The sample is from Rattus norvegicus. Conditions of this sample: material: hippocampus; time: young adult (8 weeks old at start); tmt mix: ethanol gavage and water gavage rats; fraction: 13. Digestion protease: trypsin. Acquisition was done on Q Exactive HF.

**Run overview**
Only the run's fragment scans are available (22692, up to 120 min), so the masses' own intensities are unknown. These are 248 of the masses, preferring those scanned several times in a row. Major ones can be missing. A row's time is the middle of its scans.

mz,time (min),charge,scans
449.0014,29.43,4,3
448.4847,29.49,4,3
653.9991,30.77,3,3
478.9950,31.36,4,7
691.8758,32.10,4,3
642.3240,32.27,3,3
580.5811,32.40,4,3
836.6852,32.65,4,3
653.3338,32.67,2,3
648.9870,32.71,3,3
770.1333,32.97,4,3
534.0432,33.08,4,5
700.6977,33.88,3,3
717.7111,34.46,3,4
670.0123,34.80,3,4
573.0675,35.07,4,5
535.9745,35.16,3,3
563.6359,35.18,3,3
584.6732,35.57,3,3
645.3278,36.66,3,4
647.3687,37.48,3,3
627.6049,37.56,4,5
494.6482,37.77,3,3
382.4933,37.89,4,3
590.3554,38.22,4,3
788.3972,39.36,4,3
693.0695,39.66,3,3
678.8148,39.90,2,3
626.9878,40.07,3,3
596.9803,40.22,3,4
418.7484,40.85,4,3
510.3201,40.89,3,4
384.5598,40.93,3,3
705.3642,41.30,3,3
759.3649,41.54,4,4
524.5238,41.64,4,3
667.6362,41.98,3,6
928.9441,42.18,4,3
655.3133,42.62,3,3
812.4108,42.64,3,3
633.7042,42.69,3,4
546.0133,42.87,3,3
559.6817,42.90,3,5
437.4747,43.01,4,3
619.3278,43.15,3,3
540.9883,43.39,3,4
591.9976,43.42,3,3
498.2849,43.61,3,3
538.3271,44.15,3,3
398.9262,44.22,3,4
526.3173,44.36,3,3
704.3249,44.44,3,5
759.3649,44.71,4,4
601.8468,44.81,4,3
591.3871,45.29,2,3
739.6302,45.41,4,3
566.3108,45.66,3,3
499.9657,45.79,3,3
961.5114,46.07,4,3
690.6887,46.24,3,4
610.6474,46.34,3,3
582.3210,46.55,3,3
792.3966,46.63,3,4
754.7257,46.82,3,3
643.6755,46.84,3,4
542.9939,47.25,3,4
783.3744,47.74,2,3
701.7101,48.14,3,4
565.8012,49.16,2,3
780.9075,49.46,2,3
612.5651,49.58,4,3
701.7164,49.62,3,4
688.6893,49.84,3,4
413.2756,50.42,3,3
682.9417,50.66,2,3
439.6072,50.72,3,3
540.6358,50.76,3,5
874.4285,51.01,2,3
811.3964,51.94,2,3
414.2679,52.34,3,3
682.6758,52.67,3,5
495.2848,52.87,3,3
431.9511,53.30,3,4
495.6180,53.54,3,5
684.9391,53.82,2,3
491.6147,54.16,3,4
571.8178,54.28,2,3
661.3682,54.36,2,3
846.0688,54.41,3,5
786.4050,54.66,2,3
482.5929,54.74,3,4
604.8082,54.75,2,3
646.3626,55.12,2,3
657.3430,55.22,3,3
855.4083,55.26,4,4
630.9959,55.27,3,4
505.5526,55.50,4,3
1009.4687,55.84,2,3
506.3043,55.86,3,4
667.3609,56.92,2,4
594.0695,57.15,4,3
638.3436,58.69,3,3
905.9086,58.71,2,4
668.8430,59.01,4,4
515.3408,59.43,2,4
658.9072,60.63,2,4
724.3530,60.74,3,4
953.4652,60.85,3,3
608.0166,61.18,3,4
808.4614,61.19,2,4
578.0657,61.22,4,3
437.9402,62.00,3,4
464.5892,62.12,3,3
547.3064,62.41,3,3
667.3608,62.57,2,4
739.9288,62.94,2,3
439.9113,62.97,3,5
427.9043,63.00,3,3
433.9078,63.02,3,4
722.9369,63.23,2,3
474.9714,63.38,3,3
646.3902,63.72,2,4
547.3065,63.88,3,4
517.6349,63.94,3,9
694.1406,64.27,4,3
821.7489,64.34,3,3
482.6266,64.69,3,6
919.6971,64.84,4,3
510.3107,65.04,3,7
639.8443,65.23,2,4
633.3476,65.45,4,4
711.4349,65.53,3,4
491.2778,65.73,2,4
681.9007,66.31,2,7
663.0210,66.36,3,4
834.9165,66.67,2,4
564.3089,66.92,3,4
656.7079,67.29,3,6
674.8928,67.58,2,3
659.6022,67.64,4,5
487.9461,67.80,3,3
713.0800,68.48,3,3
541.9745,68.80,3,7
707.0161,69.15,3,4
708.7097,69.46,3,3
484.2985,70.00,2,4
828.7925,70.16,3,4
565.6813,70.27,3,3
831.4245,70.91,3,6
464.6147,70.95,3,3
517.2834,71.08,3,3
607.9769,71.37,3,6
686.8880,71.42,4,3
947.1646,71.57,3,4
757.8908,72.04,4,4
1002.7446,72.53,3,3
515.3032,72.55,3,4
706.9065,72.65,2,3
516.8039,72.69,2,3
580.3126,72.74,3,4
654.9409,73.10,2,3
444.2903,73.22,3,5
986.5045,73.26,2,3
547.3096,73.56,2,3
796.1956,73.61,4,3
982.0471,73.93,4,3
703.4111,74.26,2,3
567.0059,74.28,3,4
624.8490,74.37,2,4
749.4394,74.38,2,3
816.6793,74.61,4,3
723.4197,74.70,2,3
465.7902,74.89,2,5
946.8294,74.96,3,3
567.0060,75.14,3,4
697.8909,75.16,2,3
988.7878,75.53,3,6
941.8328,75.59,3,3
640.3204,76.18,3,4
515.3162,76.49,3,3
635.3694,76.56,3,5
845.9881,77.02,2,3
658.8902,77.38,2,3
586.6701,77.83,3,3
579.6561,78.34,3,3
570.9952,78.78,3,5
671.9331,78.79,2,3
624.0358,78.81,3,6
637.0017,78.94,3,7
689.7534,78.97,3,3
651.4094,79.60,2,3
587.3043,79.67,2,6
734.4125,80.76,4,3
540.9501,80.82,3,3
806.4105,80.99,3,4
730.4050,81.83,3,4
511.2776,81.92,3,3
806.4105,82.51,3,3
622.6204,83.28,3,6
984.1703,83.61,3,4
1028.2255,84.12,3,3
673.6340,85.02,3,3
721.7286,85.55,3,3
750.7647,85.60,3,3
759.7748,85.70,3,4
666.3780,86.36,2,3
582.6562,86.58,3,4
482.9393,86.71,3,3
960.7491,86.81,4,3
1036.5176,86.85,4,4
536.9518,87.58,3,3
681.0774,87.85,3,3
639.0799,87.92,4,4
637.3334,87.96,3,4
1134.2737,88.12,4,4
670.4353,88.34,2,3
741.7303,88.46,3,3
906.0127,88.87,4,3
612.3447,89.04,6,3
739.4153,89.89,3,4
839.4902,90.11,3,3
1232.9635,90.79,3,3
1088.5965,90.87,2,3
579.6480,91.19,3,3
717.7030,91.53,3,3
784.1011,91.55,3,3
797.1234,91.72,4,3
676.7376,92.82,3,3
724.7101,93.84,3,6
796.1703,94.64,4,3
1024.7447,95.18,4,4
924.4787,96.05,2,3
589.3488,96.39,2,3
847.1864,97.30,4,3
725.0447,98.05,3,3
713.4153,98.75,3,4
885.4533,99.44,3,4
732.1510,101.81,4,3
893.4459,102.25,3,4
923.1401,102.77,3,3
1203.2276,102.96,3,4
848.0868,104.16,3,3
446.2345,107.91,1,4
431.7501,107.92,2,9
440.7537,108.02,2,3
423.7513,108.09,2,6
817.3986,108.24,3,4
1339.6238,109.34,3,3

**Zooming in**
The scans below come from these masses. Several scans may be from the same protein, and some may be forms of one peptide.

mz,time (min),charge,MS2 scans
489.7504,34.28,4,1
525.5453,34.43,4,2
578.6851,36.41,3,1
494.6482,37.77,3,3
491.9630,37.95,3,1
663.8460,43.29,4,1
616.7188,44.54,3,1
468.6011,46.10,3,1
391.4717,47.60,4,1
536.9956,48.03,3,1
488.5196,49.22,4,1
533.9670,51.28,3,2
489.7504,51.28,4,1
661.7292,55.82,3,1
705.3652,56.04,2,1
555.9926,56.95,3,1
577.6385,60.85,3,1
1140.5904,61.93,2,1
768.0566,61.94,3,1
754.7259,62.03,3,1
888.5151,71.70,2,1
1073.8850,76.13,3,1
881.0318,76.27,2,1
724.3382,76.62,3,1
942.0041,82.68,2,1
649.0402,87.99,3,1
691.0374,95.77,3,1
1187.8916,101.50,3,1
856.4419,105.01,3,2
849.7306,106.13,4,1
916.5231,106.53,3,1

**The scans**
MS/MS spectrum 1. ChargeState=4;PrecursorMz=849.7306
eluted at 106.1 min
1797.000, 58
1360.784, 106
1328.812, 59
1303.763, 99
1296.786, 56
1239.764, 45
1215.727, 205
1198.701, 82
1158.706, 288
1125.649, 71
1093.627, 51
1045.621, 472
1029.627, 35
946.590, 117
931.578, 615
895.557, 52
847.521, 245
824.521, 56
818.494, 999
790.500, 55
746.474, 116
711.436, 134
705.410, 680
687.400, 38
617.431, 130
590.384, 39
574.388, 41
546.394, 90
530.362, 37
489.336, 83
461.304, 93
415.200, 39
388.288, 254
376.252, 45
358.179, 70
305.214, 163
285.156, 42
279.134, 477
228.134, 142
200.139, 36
Possible identities: {"(tmtpro)-AITDIINIGIGGSDLGPLM(ox)VTEALK(tmtpro)PY": "95%"}
Protein: Glucose-6-phosphate isomerase (Gpi, Q6P6V0)
What each peak is: internal-IN-CO = 200.139, internal-IN = 228.134, y2 = 279.134, internal-NIG = 285.156, cleaved tag = 305.214, internal-PLM(ox) = 358.179, b1 = 376.252, internal-GPLM(ox) = 415.200, b2 = 489.336, internal-K(tmtpro)P = 530.362, internal-LK(tmtpro) = 546.394, b3 = 590.384, internal-ALK(tmtpro) = 617.431, b4-H2O = 687.400, b4 = 705.410, y3 = 711.436, internal-EALK(tmtpro) = 746.474, a5 = 790.500, b5 = 818.494, y4 = 824.521, y5 = 895.557, b6 = 931.578, b7 = 1045.621, y7 = 1125.649, b8 = 1158.706, b9-NH3 = 1198.701, b9 = 1215.727, b10 = 1328.812, b16-H2O = 1797.000

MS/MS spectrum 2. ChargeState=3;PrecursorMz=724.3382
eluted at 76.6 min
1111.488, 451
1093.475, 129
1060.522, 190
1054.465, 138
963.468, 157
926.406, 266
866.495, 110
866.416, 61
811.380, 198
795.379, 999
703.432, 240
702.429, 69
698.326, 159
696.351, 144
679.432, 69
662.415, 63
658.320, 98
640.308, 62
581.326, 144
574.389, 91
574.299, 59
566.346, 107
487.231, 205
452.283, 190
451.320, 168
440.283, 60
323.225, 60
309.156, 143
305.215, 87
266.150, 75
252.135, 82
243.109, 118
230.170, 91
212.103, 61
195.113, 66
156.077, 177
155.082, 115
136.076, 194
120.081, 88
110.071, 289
Possible identities: {"(tmtpro)-FEDDDQGPPAPPNPFSH": "99%"}
Protein: Gamma-adducin (Add3, Q62847)
What each peak is: imm(H) = 110.071, imm(F) = 120.081, internal-GP = 155.082, y1 = 156.077, internal-PP = 195.113, internal-PN = 212.103, y2 = 243.109, internal-GPP = 252.135, internal-PPA = 266.150, cleaved tag = 305.215, internal-PPN = 309.156, b1 = 452.283, y4 = 487.231, internal-PPAPPN = 574.299, b2 = 581.326, internal-PPNPFS = 640.308, b3 = 696.351, y6 = 698.326, y7 = 795.379, b4 = 811.380, y8 = 866.416, b5 = 926.406, y9 = 963.468, b6 = 1054.465, y10 = 1060.522, b7-H2O = 1093.475, b7 = 1111.488

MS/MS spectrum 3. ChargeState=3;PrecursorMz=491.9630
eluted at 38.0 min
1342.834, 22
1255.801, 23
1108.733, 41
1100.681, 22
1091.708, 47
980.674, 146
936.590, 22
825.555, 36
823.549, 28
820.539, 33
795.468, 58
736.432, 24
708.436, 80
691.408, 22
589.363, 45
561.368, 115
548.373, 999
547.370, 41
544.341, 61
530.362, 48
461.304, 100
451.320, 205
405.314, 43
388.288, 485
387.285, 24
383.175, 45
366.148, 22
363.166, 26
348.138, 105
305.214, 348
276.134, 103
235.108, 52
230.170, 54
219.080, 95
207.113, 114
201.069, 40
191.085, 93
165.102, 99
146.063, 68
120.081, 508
Possible identities: {"MSFQK(tmtpro)PK(tmtpro)": "99%"}
Protein: Oxidation resistance protein 1 (Oxr1, Q4V8B0)
What each peak is: imm(F) = 120.081, a2 = 191.085, b2-H2O = 201.069, internal-SF-CO = 207.113, b2 = 219.080, internal-SF = 235.108, internal-FQ = 276.134, cleaved tag = 305.214, b3-H2O = 348.138, internal-SFQ = 363.166, b3 = 366.148, y1 = 451.320, y2-H2O = 530.362, y2 = 548.373, internal-QK(tmtpro) = 561.368, internal-FQK(tmtpro) = 708.436, internal-SFQK(tmtpro) = 795.468, y3 = 980.674, y4-NH3 = 1091.708, y4 = 1108.733, y5 = 1255.801, y6 = 1342.834

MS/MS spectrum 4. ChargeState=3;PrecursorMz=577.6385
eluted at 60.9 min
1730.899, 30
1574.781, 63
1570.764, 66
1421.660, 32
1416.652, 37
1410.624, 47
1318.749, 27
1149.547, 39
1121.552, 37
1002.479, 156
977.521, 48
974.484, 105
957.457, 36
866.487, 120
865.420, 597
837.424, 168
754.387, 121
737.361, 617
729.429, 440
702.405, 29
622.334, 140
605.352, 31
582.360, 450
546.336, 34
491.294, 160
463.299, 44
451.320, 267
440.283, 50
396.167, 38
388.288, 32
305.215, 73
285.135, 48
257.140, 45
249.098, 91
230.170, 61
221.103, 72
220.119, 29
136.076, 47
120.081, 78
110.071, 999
Possible identities: {"(tmtpro)-WMDQHFMK(tmtpro)": "99%"}
Protein: Glucose-6-phosphate isomerase (Gpi, Q6P6V0)
What each peak is: imm(H) = 110.071, imm(F) = 120.081, internal-HF-CO = 257.140, internal-HF = 285.135, cleaved tag = 305.215, y1 = 451.320, a1 = 463.299, b1 = 491.294, y2 = 582.360, b2 = 622.334, y3 = 729.429, b3 = 737.361, a4 = 837.424, b4 = 865.420, y4 = 866.487, a5 = 974.484, y5-NH3 = 977.521, b5 = 1002.479, a6 = 1121.552, b6 = 1149.547, precursor = 1730.899

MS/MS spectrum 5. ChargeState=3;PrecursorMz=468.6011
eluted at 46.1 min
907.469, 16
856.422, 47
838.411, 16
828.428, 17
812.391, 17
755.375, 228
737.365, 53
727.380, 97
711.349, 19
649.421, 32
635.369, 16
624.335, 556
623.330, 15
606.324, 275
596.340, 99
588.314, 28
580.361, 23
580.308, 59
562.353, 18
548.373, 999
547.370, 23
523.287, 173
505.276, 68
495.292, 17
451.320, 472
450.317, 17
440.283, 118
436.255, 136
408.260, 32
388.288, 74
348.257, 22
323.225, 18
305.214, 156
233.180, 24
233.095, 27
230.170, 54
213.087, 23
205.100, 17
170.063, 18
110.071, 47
Possible identities: {"(tmtpro)-MSTMTPK(tmtpro)": "99%"}
Protein: Transmembrane emp24 domain-containing protein 2 (Tmed2, Q63524)
What each peak is: internal-TM-CO = 205.100, internal-TM = 233.095, cleaved tag = 305.214, a1 = 408.260, b1 = 436.255, y1 = 451.320, a2 = 495.292, b2-H2O = 505.276, b2 = 523.287, y2 = 548.373, a3 = 596.340, b3-H2O = 606.324, b3 = 624.335, y3 = 649.421, a4 = 727.380, b4-H2O = 737.365, b4 = 755.375, a5 = 828.428, b5-H2O = 838.411, b5 = 856.422

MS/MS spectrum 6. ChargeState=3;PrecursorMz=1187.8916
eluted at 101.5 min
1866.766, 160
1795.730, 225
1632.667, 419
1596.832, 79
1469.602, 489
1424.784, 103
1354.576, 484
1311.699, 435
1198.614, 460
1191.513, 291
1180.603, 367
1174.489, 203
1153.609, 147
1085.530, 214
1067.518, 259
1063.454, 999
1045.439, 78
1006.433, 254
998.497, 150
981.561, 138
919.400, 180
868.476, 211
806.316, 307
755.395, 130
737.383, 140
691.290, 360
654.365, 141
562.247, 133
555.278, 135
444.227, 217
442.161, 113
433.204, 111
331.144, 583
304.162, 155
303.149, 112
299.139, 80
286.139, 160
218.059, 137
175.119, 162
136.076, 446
Possible identities: {"C(cam)GILPISQESLILGDVAYYDYQGSLDEEEER": "99%"}
Protein: Gamma-adducin (Add3, Q62847)
What each peak is: imm(Y) = 136.076, y1 = 175.119, b2 = 218.059, internal-LGD = 286.139, a3 = 303.149, y2 = 304.162, b3 = 331.144, y3 = 433.204, internal-YYD = 442.161, b4 = 444.227, internal-PISQE = 555.278, y4 = 562.247, b6 = 654.365, y5 = 691.290, y6 = 806.316, y7 = 919.400, b9 = 998.497, y8 = 1006.433, y9-H2O = 1045.439, y9 = 1063.454, b10-H2O = 1067.518, b10 = 1085.530, y10-NH3 = 1174.489, b11-H2O = 1180.603, y10 = 1191.513, b11 = 1198.614, b12 = 1311.699, y11 = 1354.576, b13 = 1424.784, y12 = 1469.602, b15 = 1596.832, y13 = 1632.667, y14 = 1795.730, y15 = 1866.766

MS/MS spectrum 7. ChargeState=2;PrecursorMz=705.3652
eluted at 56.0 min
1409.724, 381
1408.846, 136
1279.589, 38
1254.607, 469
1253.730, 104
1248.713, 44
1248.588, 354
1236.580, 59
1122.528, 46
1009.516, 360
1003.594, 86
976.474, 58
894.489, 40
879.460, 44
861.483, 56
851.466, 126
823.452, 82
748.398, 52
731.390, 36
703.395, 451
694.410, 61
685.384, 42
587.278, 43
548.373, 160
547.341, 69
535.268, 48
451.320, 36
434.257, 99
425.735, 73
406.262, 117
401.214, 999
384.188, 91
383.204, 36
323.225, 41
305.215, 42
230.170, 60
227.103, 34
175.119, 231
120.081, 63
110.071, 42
Possible identities: {"(tmtpro)-ELFEADPER": "99%"}
Protein: Glucose-6-phosphate isomerase (Gpi, Q6P6V0)
What each peak is: imm(F) = 120.081, y1 = 175.119, internal-PE = 227.103, cleaved tag = 305.215, y3-H2O = 383.204, y3-NH3 = 384.188, y3 = 401.214, a1 = 406.262, b1 = 434.257, b2 = 547.341, y5 = 587.278, b3 = 694.410, b4 = 823.452, b5 = 894.489, y8 = 976.474, b6 = 1009.516, precursor = 1409.724

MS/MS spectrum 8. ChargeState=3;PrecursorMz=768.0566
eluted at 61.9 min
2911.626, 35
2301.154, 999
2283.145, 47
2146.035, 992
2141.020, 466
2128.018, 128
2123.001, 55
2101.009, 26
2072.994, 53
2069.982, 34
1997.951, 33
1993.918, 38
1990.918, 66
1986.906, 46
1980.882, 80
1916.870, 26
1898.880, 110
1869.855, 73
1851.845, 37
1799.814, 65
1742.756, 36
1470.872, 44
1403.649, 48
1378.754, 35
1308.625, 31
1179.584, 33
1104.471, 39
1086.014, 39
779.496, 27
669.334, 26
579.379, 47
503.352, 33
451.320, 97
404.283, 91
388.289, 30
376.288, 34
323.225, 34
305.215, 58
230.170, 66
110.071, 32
Possible identities: {"(tmtpro)-VVSSTSEEEEAFTEK(tmtpro) and a sodium ion in place of a proton (+21.982 Da), position not fixed by the fragments": "40%"}
Protein: Oxidation resistance protein 1 (Oxr1, Q4V8B0), if the peptide is right
What each peak is: cleaved tag = 305.215, a1 = 376.288, b1 = 404.283, y1 = 451.320, b2 = 503.352, y7 = 1179.584, y8 = 1308.625, b10 = 1403.649, y13 = 1799.814, b14 = 1851.845, y14 = 1898.880

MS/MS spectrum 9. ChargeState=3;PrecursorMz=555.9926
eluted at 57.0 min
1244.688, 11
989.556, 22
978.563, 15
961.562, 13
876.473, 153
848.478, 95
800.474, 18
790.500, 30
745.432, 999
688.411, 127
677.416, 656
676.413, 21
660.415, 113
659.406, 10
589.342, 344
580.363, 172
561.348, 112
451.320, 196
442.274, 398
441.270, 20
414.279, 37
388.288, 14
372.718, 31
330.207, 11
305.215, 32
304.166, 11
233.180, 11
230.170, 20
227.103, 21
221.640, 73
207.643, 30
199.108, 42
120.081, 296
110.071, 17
Possible identities: {"(tmtpro)-HFVGMLPEK(tmtpro)": "99%"}
Protein: Destrin (Dstn, Q7M0E3)
What each peak is: imm(H) = 110.071, imm(F) = 120.081, internal-PE-CO = 199.108, b1++ = 221.640, internal-PE = 227.103, internal-FVG = 304.166, cleaved tag = 305.215, y3-H2O++ = 330.207, a1 = 414.279, b1 = 442.274, y1 = 451.320, a2 = 561.348, y2 = 580.363, b2 = 589.342, y3-H2O = 659.406, a3 = 660.415, y3 = 677.416, b3 = 688.411, b4 = 745.432, y4 = 790.500, a5 = 848.478, b5 = 876.473, a6 = 961.562, y6 = 978.563, b6 = 989.556

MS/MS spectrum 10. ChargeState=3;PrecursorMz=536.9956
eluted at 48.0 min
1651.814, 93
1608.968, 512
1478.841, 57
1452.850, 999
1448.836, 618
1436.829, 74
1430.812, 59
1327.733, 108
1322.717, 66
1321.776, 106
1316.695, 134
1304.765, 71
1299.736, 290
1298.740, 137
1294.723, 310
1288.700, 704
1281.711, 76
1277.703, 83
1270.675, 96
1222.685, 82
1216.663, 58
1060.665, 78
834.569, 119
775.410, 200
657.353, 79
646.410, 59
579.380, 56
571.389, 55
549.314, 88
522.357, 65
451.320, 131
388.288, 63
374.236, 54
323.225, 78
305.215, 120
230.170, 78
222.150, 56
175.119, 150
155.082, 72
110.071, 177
Possible identities: {"(tmtpro)-PK(tmtpro)PEFNIR": "65%"}
Protein: Intracellular hyaluronan-binding protein 4 (Habp4, A1L1K8), if the peptide is right
What each peak is: y1 = 175.119, cleaved tag = 305.215, y4 = 549.314, y6 = 775.410, b2 = 834.569, b4 = 1060.665, b6 = 1321.776, precursor = 1608.968

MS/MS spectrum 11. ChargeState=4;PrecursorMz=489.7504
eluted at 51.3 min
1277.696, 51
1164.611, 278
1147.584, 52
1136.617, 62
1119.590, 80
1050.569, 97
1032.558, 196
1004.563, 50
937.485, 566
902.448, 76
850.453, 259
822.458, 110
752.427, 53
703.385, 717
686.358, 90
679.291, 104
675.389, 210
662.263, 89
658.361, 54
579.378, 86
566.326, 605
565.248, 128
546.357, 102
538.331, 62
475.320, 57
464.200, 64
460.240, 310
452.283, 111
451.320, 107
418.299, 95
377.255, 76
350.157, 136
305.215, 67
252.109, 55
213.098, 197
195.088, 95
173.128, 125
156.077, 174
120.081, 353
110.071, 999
Possible identities: {"(tmtpro)-FNHFSLNLNTNHGH": "99%"}
Protein: Glucose-6-phosphate isomerase (Gpi, Q6P6V0)
What each peak is: imm(H) = 110.071, imm(F) = 120.081, y1 = 156.077, y2-H2O = 195.088, y2 = 213.098, internal-NH = 252.109, cleaved tag = 305.215, y3 = 350.157, b1 = 452.283, b5-H2O++ = 460.240, y4 = 464.200, a2 = 538.331, y5 = 565.248, b2 = 566.326, y6-NH3 = 662.263, a3 = 675.389, y6 = 679.291, b3-NH3 = 686.358, b3 = 703.385, a4 = 822.458, b4 = 850.453, b5 = 937.485, b6-H2O = 1032.558, b6 = 1050.569, a7 = 1136.617, b7-NH3 = 1147.584, b7 = 1164.611, b8 = 1277.696

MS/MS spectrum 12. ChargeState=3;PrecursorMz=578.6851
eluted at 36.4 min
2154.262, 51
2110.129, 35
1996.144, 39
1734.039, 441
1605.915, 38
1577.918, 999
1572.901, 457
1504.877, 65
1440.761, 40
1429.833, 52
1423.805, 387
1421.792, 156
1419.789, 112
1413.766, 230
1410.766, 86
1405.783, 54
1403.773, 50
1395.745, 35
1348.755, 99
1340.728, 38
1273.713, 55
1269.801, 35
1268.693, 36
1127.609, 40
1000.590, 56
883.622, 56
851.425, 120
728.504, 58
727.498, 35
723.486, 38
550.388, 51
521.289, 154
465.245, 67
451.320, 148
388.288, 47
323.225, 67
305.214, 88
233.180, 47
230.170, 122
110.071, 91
Possible identities: {"(tmtpro)-C(cam)VESAK(tmtpro)K(tmtpro)": "40%"}
What each peak is: cleaved tag = 305.214, y1 = 451.320, b1 = 465.245, b5 = 851.425, y2 = 883.622, y6 = 1269.801, precursor = 1734.039

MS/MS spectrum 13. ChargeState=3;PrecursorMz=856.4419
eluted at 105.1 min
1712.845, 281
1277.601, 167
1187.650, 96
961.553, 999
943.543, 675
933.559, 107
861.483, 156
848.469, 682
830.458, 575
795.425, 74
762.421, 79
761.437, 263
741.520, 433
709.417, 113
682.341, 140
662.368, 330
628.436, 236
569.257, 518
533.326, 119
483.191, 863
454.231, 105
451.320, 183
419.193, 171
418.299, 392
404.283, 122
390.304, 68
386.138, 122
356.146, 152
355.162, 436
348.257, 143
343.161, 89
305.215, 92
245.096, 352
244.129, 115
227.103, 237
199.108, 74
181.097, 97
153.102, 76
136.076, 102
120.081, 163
Possible identities: {"(tmtpro)-VEEVSLPEQVDIIISEPM(ox)GY": "90%"}
Protein: Histone-arginine methyltransferase CARM1 (Carm1, Q4AE70)
What each peak is: imm(Y) = 136.076, internal-PE-CO = 199.108, internal-PE = 227.103, internal-PM(ox) = 245.096, cleaved tag = 305.215, internal-QVD = 343.161, internal-PEQ = 355.162, y3 = 386.138, b1 = 404.283, y4-CH4SO = 419.193, internal-PEQV = 454.231, y4 = 483.191, b2 = 533.326, internal-PEQVD = 569.257, b3 = 662.368, internal-PEQVDI = 682.341, b4 = 761.437, b5-H2O = 830.458, b5 = 848.469, a6 = 933.559, b6-H2O = 943.543, b6 = 961.553, b8 = 1187.650

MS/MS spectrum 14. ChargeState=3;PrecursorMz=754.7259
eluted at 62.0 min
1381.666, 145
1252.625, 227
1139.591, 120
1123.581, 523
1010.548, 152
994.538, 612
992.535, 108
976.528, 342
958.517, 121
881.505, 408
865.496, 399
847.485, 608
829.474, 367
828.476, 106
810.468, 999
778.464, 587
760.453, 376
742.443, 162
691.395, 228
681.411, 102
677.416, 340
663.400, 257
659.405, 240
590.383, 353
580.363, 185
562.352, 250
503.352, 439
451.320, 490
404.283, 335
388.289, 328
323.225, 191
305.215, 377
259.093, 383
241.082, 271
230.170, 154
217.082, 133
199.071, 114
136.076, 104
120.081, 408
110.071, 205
Possible identities: no reliable match

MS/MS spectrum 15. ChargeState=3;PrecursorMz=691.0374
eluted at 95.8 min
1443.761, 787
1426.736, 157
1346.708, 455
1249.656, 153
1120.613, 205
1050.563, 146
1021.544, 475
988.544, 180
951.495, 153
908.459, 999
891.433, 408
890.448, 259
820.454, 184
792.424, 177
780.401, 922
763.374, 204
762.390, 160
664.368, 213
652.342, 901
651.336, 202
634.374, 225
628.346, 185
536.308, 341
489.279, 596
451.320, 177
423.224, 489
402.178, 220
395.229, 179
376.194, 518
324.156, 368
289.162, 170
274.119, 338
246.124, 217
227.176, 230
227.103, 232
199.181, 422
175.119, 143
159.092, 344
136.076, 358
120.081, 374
Possible identities: {"IISWQPPEVIQQYLSGGR": "99%"}
Protein: SEC14-like protein 2 (Sec14l2, Q99MS0)
What each peak is: imm(Y) = 136.076, imm(W) = 159.092, y1 = 175.119, a2 = 199.181, internal-PE = 227.103, b2 = 227.176, internal-SW-CO = 246.124, internal-SW = 274.119, y3 = 289.162, internal-PPE = 324.156, y4 = 376.194, internal-SWQ = 402.178, internal-PPEV = 423.224, y5 = 489.279, internal-PPEVI = 536.308, b5 = 628.346, y6 = 652.342, internal-PPEVIQ = 664.368, y7-H2O = 762.390, y7-NH3 = 763.374, y7 = 780.401, y8-H2O = 890.448, y8-NH3 = 891.433, y8 = 908.459, b8 = 951.495, y9 = 1021.544, b9 = 1050.563, y10 = 1120.613, y11 = 1249.656, y12 = 1346.708, y13-NH3 = 1426.736, y13 = 1443.761

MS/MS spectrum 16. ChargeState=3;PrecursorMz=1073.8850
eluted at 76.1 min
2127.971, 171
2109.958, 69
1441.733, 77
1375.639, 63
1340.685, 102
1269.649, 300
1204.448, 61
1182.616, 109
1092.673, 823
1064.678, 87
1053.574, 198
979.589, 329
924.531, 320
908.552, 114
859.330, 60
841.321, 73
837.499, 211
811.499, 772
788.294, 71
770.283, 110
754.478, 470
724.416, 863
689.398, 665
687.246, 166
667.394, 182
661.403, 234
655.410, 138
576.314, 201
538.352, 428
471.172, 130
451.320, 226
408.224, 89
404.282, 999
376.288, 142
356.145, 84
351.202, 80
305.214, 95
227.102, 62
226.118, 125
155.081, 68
Possible identities: {"(tmtpro)-VPPGVGPAIPEEDTDTASEESLGESK(tmtpro)": "99%"}
Protein: Diacylglycerol kinase (Dgkh, D3ZSZ6)
What each peak is: internal-PG = 155.081, internal-GPA = 226.118, internal-PE = 227.102, cleaved tag = 305.214, internal-PPGV = 351.202, internal-PEE = 356.145, a1 = 376.288, b1 = 404.282, internal-PPGVG = 408.224, y1 = 451.320, internal-PEED = 471.172, y2 = 538.352, b4 = 655.410, y3 = 667.394, internal-PEEDTD = 687.246, y4 = 724.416, b5 = 754.478, b6 = 811.499, y5 = 837.499, b7 = 908.552, y6 = 924.531, b8 = 979.589, y7 = 1053.574, a9 = 1064.678, b9 = 1092.673, y8 = 1182.616, y9 = 1269.649, y10 = 1340.685, y11 = 1441.733, y17-H2O = 2109.958, y17 = 2127.971

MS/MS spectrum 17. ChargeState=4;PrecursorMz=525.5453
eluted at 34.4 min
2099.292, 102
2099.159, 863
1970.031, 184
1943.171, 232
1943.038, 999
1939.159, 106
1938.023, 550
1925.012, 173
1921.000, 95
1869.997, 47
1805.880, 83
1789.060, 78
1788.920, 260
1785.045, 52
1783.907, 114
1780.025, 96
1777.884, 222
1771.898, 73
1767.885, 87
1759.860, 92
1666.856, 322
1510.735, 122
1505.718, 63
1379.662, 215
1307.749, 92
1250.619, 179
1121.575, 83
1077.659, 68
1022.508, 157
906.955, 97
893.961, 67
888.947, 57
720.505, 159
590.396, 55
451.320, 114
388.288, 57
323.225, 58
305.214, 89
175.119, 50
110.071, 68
Possible identities: {"(tmtpro)-RDSETEVEELRK(tmtpro)": "99%"}
Protein: Oxidation resistance protein 1 (Oxr1, Q4V8B0)
What each peak is: cleaved tag = 305.214, y1 = 451.320, y2-NH3 = 590.396, y3 = 720.505, b6 = 1022.508, y6 = 1077.659, b7 = 1121.575, b8 = 1250.619, y8 = 1307.749, b9 = 1379.662, precursor = 2099.159

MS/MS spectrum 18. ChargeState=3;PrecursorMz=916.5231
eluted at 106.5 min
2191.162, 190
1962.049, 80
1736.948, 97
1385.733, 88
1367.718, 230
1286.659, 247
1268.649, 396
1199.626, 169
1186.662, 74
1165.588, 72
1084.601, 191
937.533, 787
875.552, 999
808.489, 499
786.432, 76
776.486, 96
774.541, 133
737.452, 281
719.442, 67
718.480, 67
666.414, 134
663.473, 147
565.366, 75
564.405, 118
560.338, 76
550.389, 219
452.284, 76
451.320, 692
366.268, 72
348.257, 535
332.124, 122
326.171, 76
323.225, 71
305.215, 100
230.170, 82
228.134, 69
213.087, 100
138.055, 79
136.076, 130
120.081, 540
Possible identities: {"(tmtpro)-FLTAAEFDSVFINIPDLVK(tmtpro)": "99%"}
Protein: Vav guanine nucleotide exchange factor 3 (Vav3, F1LWB1)
What each peak is: imm(F) = 120.081, internal-PD = 213.087, internal-IN = 228.134, cleaved tag = 305.215, internal-IPD = 326.171, y1 = 451.320, b1 = 452.284, y2 = 550.389, b2 = 565.366, y3 = 663.473, b3 = 666.414, b4-H2O = 719.442, b4 = 737.452, b5 = 808.489, y5 = 875.552, b6 = 937.533, b7 = 1084.601, b8 = 1199.626, b9-H2O = 1268.649, b9 = 1286.659, b10-H2O = 1367.718, b10 = 1385.733

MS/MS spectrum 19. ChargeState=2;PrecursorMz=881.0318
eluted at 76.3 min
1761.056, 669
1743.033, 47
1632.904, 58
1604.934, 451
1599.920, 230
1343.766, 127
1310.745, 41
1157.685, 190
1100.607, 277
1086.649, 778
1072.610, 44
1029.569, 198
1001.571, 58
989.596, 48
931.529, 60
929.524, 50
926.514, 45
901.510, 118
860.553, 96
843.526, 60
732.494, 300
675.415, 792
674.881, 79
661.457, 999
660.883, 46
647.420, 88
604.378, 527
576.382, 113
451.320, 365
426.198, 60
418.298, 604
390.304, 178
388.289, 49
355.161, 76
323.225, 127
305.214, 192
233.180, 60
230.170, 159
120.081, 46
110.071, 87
Possible identities: {"(tmtpro)-LWAPEQAPLK(tmtpro)": "99%"}
Protein: Destrin (Dstn, Q7M0E3)
What each peak is: cleaved tag = 305.214, internal-PEQ = 355.161, a1 = 390.304, b1 = 418.298, internal-APEQ = 426.198, y1 = 451.320, a2 = 576.382, b2 = 604.378, a3 = 647.420, y3 = 661.457, b3 = 675.415, y4 = 732.494, y5-NH3 = 843.526, y5 = 860.553, b5 = 901.510, y6 = 989.596, a6 = 1001.571, b6 = 1029.569, a7 = 1072.610, y7 = 1086.649, b7 = 1100.607, y8 = 1157.685, b9 = 1310.745, y9 = 1343.766, precursor = 1761.056

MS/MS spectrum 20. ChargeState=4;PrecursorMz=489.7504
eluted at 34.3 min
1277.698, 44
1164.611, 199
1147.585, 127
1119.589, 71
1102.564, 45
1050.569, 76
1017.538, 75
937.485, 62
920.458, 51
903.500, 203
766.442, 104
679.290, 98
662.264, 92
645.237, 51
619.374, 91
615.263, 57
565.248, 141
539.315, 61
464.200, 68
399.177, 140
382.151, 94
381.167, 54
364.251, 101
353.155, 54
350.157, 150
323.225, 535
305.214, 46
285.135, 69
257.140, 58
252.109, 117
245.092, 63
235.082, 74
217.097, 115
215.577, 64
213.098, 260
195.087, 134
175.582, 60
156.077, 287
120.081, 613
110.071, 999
Same precursor as scan 11, but 17 min earlier. Recurring here: that scan's b7, b8, y1, y2, y3, y4, y5 and y6.
Possible identities: {"(tmtpro)-FNHFSLNLNTNHGH": "99%"}
Protein: Glucose-6-phosphate isomerase (Gpi, Q6P6V0)
What each peak is: imm(H) = 110.071, imm(F) = 120.081, y1 = 156.077, y3++ = 175.582, y2-H2O = 195.087, y2 = 213.098, internal-NH = 252.109, internal-HF-CO = 257.140, internal-HF = 285.135, cleaved tag = 305.214, y3 = 350.157, internal-TNH = 353.155, internal-NHF = 399.177, y4 = 464.200, y5 = 565.248, y6-NH3 = 662.264, y6 = 679.290, b5-NH3 = 920.458, b5 = 937.485, b6 = 1050.569, b7-NH3 = 1147.585, b7 = 1164.611, b8 = 1277.698

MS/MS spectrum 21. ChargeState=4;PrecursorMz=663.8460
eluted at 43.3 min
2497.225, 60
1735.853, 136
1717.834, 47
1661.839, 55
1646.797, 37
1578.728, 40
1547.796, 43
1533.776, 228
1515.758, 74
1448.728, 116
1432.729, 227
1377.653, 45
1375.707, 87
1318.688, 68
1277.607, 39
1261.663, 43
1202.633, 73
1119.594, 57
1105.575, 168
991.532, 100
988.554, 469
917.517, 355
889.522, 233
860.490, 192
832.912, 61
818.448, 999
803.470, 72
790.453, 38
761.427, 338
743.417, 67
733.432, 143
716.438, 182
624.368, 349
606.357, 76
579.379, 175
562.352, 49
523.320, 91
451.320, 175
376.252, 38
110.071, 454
Possible identities: {"(tmtpro)-AFTHGVAMTGGGGVNMGSHQK(tmtpro)": "99%"}
Protein: Gamma-adducin (Add3, Q62847)
What each peak is: imm(H) = 110.071, b1 = 376.252, y1 = 451.320, b2 = 523.320, y2-NH3 = 562.352, y2 = 579.379, b3-H2O = 606.357, b3 = 624.368, y3 = 716.438, a4 = 733.432, b4-H2O = 743.417, b4 = 761.427, a5 = 790.453, y4 = 803.470, b5 = 818.448, y14++ = 832.912, y5 = 860.490, a6 = 889.522, b6 = 917.517, b7 = 988.554, y6 = 991.532, y7 = 1105.575, b8 = 1119.594, b9-H2O = 1202.633, y9 = 1261.663, y10 = 1318.688, y11 = 1375.707, y12 = 1432.729, b13 = 1448.728, y13-H2O = 1515.758, y13 = 1533.776, b14 = 1547.796, y14-H2O = 1646.797, b15 = 1661.839, y15-H2O = 1717.834, y15 = 1735.853

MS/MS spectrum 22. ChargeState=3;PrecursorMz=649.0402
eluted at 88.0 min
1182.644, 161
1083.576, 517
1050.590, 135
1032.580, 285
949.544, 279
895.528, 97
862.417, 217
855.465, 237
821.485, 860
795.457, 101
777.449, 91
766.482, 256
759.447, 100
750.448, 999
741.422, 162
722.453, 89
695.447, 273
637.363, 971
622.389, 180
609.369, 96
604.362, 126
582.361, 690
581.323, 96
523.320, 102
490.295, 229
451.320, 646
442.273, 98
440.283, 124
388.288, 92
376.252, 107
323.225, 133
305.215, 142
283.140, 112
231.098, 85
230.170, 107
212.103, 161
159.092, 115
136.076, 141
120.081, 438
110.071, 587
Possible identities: {"(tmtpro)-ANFLAQTEALMK(tmtpro)": "99%"}
Protein: Glucose-6-phosphate isomerase (Gpi, Q6P6V0)
What each peak is: imm(F) = 120.081, internal-TE = 231.098, cleaved tag = 305.215, b1 = 376.252, y1 = 451.320, b2 = 490.295, y2 = 582.361, a3 = 609.369, b3 = 637.363, y3 = 695.447, a4 = 722.453, b4 = 750.448, y4 = 766.482, b5 = 821.485, y5 = 895.528, b6 = 949.544, b7-H2O = 1032.580, b7 = 1050.590

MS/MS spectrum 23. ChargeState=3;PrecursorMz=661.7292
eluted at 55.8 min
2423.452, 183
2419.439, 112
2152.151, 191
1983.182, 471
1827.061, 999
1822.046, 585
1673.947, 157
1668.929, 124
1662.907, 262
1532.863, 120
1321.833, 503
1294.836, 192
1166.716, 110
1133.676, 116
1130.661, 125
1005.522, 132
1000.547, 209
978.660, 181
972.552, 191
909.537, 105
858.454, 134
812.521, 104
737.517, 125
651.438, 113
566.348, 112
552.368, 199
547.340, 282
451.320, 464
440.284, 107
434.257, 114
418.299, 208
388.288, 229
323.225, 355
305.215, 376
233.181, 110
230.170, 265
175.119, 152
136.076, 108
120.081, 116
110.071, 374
Possible identities: {"(tmtpro)-K(tmtpro)LQFYEDK(tmtpro)": "99%"}
Protein: Tyrosine-protein kinase JAK2 (Jak2, Q62689)
What each peak is: imm(F) = 120.081, imm(Y) = 136.076, cleaved tag = 305.215, y1 = 451.320, y2 = 566.348, b1 = 737.517, y4 = 858.454, b3 = 978.660, y5 = 1005.522, b7 = 1532.863, precursor = 1983.182

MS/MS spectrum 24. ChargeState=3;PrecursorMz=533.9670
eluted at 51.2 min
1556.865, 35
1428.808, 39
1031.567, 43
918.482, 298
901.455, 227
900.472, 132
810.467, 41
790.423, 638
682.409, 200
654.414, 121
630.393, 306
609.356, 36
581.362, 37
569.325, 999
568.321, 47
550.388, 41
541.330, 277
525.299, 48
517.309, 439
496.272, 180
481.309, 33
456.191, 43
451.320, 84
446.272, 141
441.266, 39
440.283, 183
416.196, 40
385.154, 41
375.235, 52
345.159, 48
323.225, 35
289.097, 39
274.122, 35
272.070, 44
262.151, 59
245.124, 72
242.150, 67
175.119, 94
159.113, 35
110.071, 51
Possible identities: {"(tmtpro)-TYIQC(cam)IAAISR": "99%"}
Protein: Cullin-associated NEDD8-dissociated protein 1 (Cand1, P97536)
What each peak is: y1 = 175.119, internal-IQ = 242.150, y2-NH3 = 245.124, y2 = 262.151, internal-C(cam)I = 274.122, internal-QC(cam) = 289.097, internal-C(cam)IA = 345.159, y3 = 375.235, internal-C(cam)IAA = 416.196, y4 = 446.272, y5 = 517.309, a2 = 541.330, b2 = 569.325, y6 = 630.393, a3 = 654.414, b3 = 682.409, y7 = 790.423, b4 = 810.467, y8-H2O = 900.472, y8-NH3 = 901.455, y8 = 918.482, y9 = 1031.567

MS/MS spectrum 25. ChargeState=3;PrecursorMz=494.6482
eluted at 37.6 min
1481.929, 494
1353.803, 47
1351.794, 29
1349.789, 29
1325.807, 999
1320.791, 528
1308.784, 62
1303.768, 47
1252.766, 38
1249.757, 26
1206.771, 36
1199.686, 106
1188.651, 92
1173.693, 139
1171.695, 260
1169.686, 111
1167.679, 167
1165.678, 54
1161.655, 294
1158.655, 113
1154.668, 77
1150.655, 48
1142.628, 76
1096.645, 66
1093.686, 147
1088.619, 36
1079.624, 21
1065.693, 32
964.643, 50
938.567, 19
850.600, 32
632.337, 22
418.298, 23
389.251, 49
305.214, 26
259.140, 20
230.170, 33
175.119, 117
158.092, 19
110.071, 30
Possible identities: {"(tmtpro)-LK(tmtpro)NEITR": "90%"}
Protein: Cullin-associated NEDD8-dissociated protein 1 (Cand1, P97536)
What each peak is: y1-NH3 = 158.092, y1 = 175.119, y2-NH3 = 259.140, cleaved tag = 305.214, y3 = 389.251, b1 = 418.298, y5 = 632.337, b2 = 850.600, b3 = 964.643, a4 = 1065.693, b4 = 1093.686, b5 = 1206.771, precursor = 1481.929

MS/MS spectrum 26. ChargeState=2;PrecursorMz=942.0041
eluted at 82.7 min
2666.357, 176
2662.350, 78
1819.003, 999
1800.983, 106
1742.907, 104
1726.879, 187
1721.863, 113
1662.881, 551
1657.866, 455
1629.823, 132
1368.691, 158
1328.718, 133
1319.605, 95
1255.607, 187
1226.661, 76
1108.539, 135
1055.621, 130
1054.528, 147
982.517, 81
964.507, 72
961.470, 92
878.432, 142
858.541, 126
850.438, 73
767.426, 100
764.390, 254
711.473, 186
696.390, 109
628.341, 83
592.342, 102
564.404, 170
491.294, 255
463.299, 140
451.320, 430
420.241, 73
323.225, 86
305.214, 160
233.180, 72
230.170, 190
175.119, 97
Possible identities: {"(tmtpro)-WTGDNM(ox)FFIK(tmtpro)": "99%"}
Protein: Oxidation resistance protein 1 (Oxr1, Q4V8B0)
What each peak is: cleaved tag = 305.214, y1 = 451.320, a1 = 463.299, b1 = 491.294, y2 = 564.404, b2 = 592.342, y3 = 711.473, b4 = 764.390, a5 = 850.438, y4 = 858.541, b5 = 878.432, b6-CH4SO = 961.470, y6-CH4SO = 1055.621, b7-CH4SO = 1108.539, b8-CH4SO = 1255.607, b8 = 1319.605, y9-CH4SO = 1328.718, b9-CH4SO = 1368.691

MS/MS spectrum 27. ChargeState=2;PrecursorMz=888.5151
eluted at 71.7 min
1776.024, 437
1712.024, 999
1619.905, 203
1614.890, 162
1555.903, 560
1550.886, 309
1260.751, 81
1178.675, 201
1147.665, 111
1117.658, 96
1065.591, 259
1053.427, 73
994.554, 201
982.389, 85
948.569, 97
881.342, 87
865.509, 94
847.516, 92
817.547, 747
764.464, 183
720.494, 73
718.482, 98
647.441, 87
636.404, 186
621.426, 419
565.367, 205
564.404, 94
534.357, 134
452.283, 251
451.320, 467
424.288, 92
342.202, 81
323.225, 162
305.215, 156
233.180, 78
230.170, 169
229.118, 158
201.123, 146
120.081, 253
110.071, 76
Possible identities: {"(tmtpro)-FLAQTEALM(ox)K(tmtpro)": "99%"}
Protein: Glucose-6-phosphate isomerase (Gpi, Q6P6V0)
What each peak is: imm(F) = 120.081, cleaved tag = 305.215, a1 = 424.288, y1 = 451.320, b1 = 452.283, y2-CH4SO = 534.357, b2 = 565.367, b3 = 636.404, y3-CH4SO = 647.441, y4-CH4SO = 718.482, b4 = 764.464, y5-CH4SO = 847.516, b5 = 865.509, y6-CH4SO = 948.569, b6 = 994.554, b7 = 1065.591, y8-CH4SO = 1147.665, b8 = 1178.675, y9-CH4SO = 1260.751, precursor = 1776.024

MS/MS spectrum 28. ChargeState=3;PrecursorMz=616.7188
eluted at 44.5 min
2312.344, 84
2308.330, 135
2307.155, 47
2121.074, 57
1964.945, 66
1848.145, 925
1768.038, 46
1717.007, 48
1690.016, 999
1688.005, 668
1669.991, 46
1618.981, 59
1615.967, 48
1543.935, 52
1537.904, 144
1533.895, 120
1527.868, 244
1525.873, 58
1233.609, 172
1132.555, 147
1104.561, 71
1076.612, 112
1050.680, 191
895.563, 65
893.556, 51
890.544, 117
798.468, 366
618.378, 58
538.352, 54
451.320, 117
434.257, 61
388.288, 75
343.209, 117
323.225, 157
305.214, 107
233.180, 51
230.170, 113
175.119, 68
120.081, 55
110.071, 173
Possible identities: {"(tmtpro)-EALK(tmtpro)PYSK(tmtpro)": "85%"}
Protein: Glucose-6-phosphate isomerase (Gpi, Q6P6V0)
What each peak is: cleaved tag = 305.214, b1 = 434.257, y1 = 451.320, y2 = 538.352, b3 = 618.378, y4 = 798.468, b4 = 1050.680, precursor = 1848.145

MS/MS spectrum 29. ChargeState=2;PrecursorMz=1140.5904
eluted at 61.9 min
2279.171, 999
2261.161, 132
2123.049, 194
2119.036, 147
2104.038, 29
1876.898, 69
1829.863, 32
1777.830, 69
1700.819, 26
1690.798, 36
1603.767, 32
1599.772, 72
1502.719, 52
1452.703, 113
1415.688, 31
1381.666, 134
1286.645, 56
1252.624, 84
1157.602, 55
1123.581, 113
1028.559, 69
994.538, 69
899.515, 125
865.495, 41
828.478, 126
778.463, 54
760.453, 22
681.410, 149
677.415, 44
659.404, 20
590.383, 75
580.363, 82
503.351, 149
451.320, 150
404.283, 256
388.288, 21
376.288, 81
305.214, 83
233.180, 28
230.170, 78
Possible identities: {"(tmtpro)-VVSSTSEEEEAFTEK(tmtpro)": "99%"}
Protein: Oxidation resistance protein 1 (Oxr1, Q4V8B0)
What each peak is: cleaved tag = 305.214, a1 = 376.288, b1 = 404.283, y1 = 451.320, b2 = 503.351, y2 = 580.363, b3 = 590.383, b4-H2O = 659.404, b4 = 677.415, y3 = 681.410, b5-H2O = 760.453, b5 = 778.463, y4 = 828.478, b6 = 865.495, y5 = 899.515, b7 = 994.538, y6 = 1028.559, b8 = 1123.581, y7 = 1157.602, b9 = 1252.624, y8 = 1286.645, b10 = 1381.666, y9 = 1415.688, b11 = 1452.703, y10 = 1502.719, b12 = 1599.772, y11 = 1603.767, y12 = 1690.798, b13 = 1700.819, y13 = 1777.830, b14 = 1829.863, y14 = 1876.898

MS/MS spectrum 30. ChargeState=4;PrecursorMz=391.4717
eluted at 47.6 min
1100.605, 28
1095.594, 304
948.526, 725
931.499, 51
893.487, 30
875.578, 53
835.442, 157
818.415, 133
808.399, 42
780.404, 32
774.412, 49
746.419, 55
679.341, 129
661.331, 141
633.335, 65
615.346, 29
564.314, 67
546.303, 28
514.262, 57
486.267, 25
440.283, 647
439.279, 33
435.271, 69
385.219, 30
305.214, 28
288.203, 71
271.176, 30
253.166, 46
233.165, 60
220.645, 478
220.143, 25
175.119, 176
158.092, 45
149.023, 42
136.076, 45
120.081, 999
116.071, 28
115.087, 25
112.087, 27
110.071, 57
Possible identities: {"(tmtpro)-YFIRDEFLR": "99%"}
Protein: Guanine nucleotide-binding protein G(s) subunit alpha isoforms short (Gnas, P63095)
What each peak is: imm(R-NH3) = 112.087, imm(F) = 120.081, imm(Y) = 136.076, y1-NH3 = 158.092, y1 = 175.119, y2-NH3 = 271.176, y2 = 288.203, cleaved tag = 305.214, internal-IRD = 385.219, y3 = 435.271, a1 = 440.283, internal-IRDE = 514.262, y4-H2O = 546.303, y4 = 564.314, b2 = 615.346, y5-H2O = 661.331, y5 = 679.341, y6-NH3 = 818.415, y6 = 835.442, y7-NH3 = 931.499, y7 = 948.526, y8 = 1095.594

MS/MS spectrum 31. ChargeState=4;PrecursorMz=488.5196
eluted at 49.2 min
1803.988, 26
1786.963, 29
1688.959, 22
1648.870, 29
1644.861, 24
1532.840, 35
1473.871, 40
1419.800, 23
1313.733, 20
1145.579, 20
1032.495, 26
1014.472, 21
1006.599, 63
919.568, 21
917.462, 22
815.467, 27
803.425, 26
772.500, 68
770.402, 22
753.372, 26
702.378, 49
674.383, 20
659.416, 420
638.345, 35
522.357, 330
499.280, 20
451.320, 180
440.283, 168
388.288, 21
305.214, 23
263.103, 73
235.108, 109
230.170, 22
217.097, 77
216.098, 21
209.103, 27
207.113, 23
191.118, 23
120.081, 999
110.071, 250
Possible identities: {"(tmtpro)-FDNTYSFIHAK(tmtpro)": "99%"}
Protein: SEC14-like protein 2 (Sec14l2, Q99MS0)
What each peak is: imm(H) = 110.071, imm(F) = 120.081, internal-SF-CO = 207.113, internal-HA = 209.103, internal-NT = 216.098, internal-SF-H2O = 217.097, internal-SF = 235.108, cleaved tag = 305.214, y1 = 451.320, y2 = 522.357, y3 = 659.416, y4 = 772.500, y5 = 919.568, y6 = 1006.599, b6 = 1032.495

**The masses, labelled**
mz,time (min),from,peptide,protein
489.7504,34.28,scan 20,(tmtpro)-FNHFSLNLNTNHGH,Gpi
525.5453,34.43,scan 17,(tmtpro)-RDSETEVEELRK(tmtpro),Oxr1
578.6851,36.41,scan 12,(tmtpro)-C(cam)VESAK(tmtpro)K(tmtpro) (only a guess),-
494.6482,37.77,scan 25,(tmtpro)-LK(tmtpro)NEITR,Cand1
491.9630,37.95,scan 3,MSFQK(tmtpro)PK(tmtpro),Oxr1
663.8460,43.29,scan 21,(tmtpro)-AFTHGVAMTGGGGVNMGSHQK(tmtpro),Add3
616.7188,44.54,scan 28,(tmtpro)-EALK(tmtpro)PYSK(tmtpro),Gpi
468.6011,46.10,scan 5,(tmtpro)-MSTMTPK(tmtpro),Tmed2
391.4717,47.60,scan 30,(tmtpro)-YFIRDEFLR,Gnas
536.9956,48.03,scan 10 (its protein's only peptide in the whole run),(tmtpro)-PK(tmtpro)PEFNIR (uncertain),"Habp4, if the peptide is right (rests on one peptide)"
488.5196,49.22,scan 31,(tmtpro)-FDNTYSFIHAK(tmtpro),Sec14l2
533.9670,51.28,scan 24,(tmtpro)-TYIQC(cam)IAAISR,Cand1
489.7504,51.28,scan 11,(tmtpro)-FNHFSLNLNTNHGH,Gpi
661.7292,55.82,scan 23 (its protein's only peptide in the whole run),(tmtpro)-K(tmtpro)LQFYEDK(tmtpro),Jak2 (rests on one peptide)
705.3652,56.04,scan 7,(tmtpro)-ELFEADPER,Gpi
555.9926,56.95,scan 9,(tmtpro)-HFVGMLPEK(tmtpro),Dstn
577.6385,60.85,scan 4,(tmtpro)-WMDQHFMK(tmtpro),Gpi
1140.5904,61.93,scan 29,(tmtpro)-VVSSTSEEEEAFTEK(tmtpro),Oxr1
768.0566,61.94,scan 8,"(tmtpro)-VVSSTSEEEEAFTEK(tmtpro) plus a sodium ion in place of a proton (+21.982 Da), site not determined (only a guess)","Oxr1, if the peptide is right"
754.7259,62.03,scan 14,no label,-
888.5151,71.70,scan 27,(tmtpro)-FLAQTEALM(ox)K(tmtpro),Gpi
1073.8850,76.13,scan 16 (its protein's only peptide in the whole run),(tmtpro)-VPPGVGPAIPEEDTDTASEESLGESK(tmtpro),Dgkh (rests on one peptide)
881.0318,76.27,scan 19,(tmtpro)-LWAPEQAPLK(tmtpro),Dstn
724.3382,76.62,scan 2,(tmtpro)-FEDDDQGPPAPPNPFSH,Add3
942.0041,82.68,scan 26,(tmtpro)-WTGDNM(ox)FFIK(tmtpro),Oxr1
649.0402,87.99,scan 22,(tmtpro)-ANFLAQTEALMK(tmtpro),Gpi
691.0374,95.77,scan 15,IISWQPPEVIQQYLSGGR,Sec14l2
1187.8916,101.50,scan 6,C(cam)GILPISQESLILGDVAYYDYQGSLDEEEER,Add3
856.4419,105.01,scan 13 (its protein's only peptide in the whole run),(tmtpro)-VEEVSLPEQVDIIISEPM(ox)GY,Carm1 (rests on one peptide)
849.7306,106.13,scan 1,(tmtpro)-AITDIINIGIGGSDLGPLM(ox)VTEALK(tmtpro)PY,Gpi
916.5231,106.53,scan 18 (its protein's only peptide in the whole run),(tmtpro)-FLTAAEFDSVFINIPDLVK(tmtpro),Vav3 (rests on one peptide)

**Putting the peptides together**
- Scans 1, 4, 7, 11, 20, 22, 27 and 28: 7 peptides of Glucose-6-phosphate isomerase (Gpi, Q6P6V0). These scans cover residues 28-50, 148-176, 302-309 and 427-438 of its 558 residues.
- Scans 2, 6 and 21: 3 peptides of Gamma-adducin (Add3, Q62847). These scans cover residues 245-275, 343-363 and 540-556 of its 705 residues.
- Scans 3, 17, 26 and 29: 4 peptides of Oxidation resistance protein 1 (Oxr1, Q4V8B0). These scans cover residues 82-88, 192-206, 486-497 and 774-783 of its 839 residues. Scan 8 may belong here too.
- Scans 9 and 19: 2 peptides of Destrin (Dstn, Q7M0E3). These scans cover residues 70-78 and 103-112 of its 165 residues.
- Scans 15 and 31: 2 peptides of SEC14-like protein 2 (Sec14l2, Q99MS0). These scans cover residues 71-88 and 365-375 of its 403 residues.
- Scans 24 and 25: 2 peptides of Cullin-associated NEDD8-dissociated protein 1 (Cand1, P97536). These scans cover residues 233-243 and 619-625 of its 1230 residues.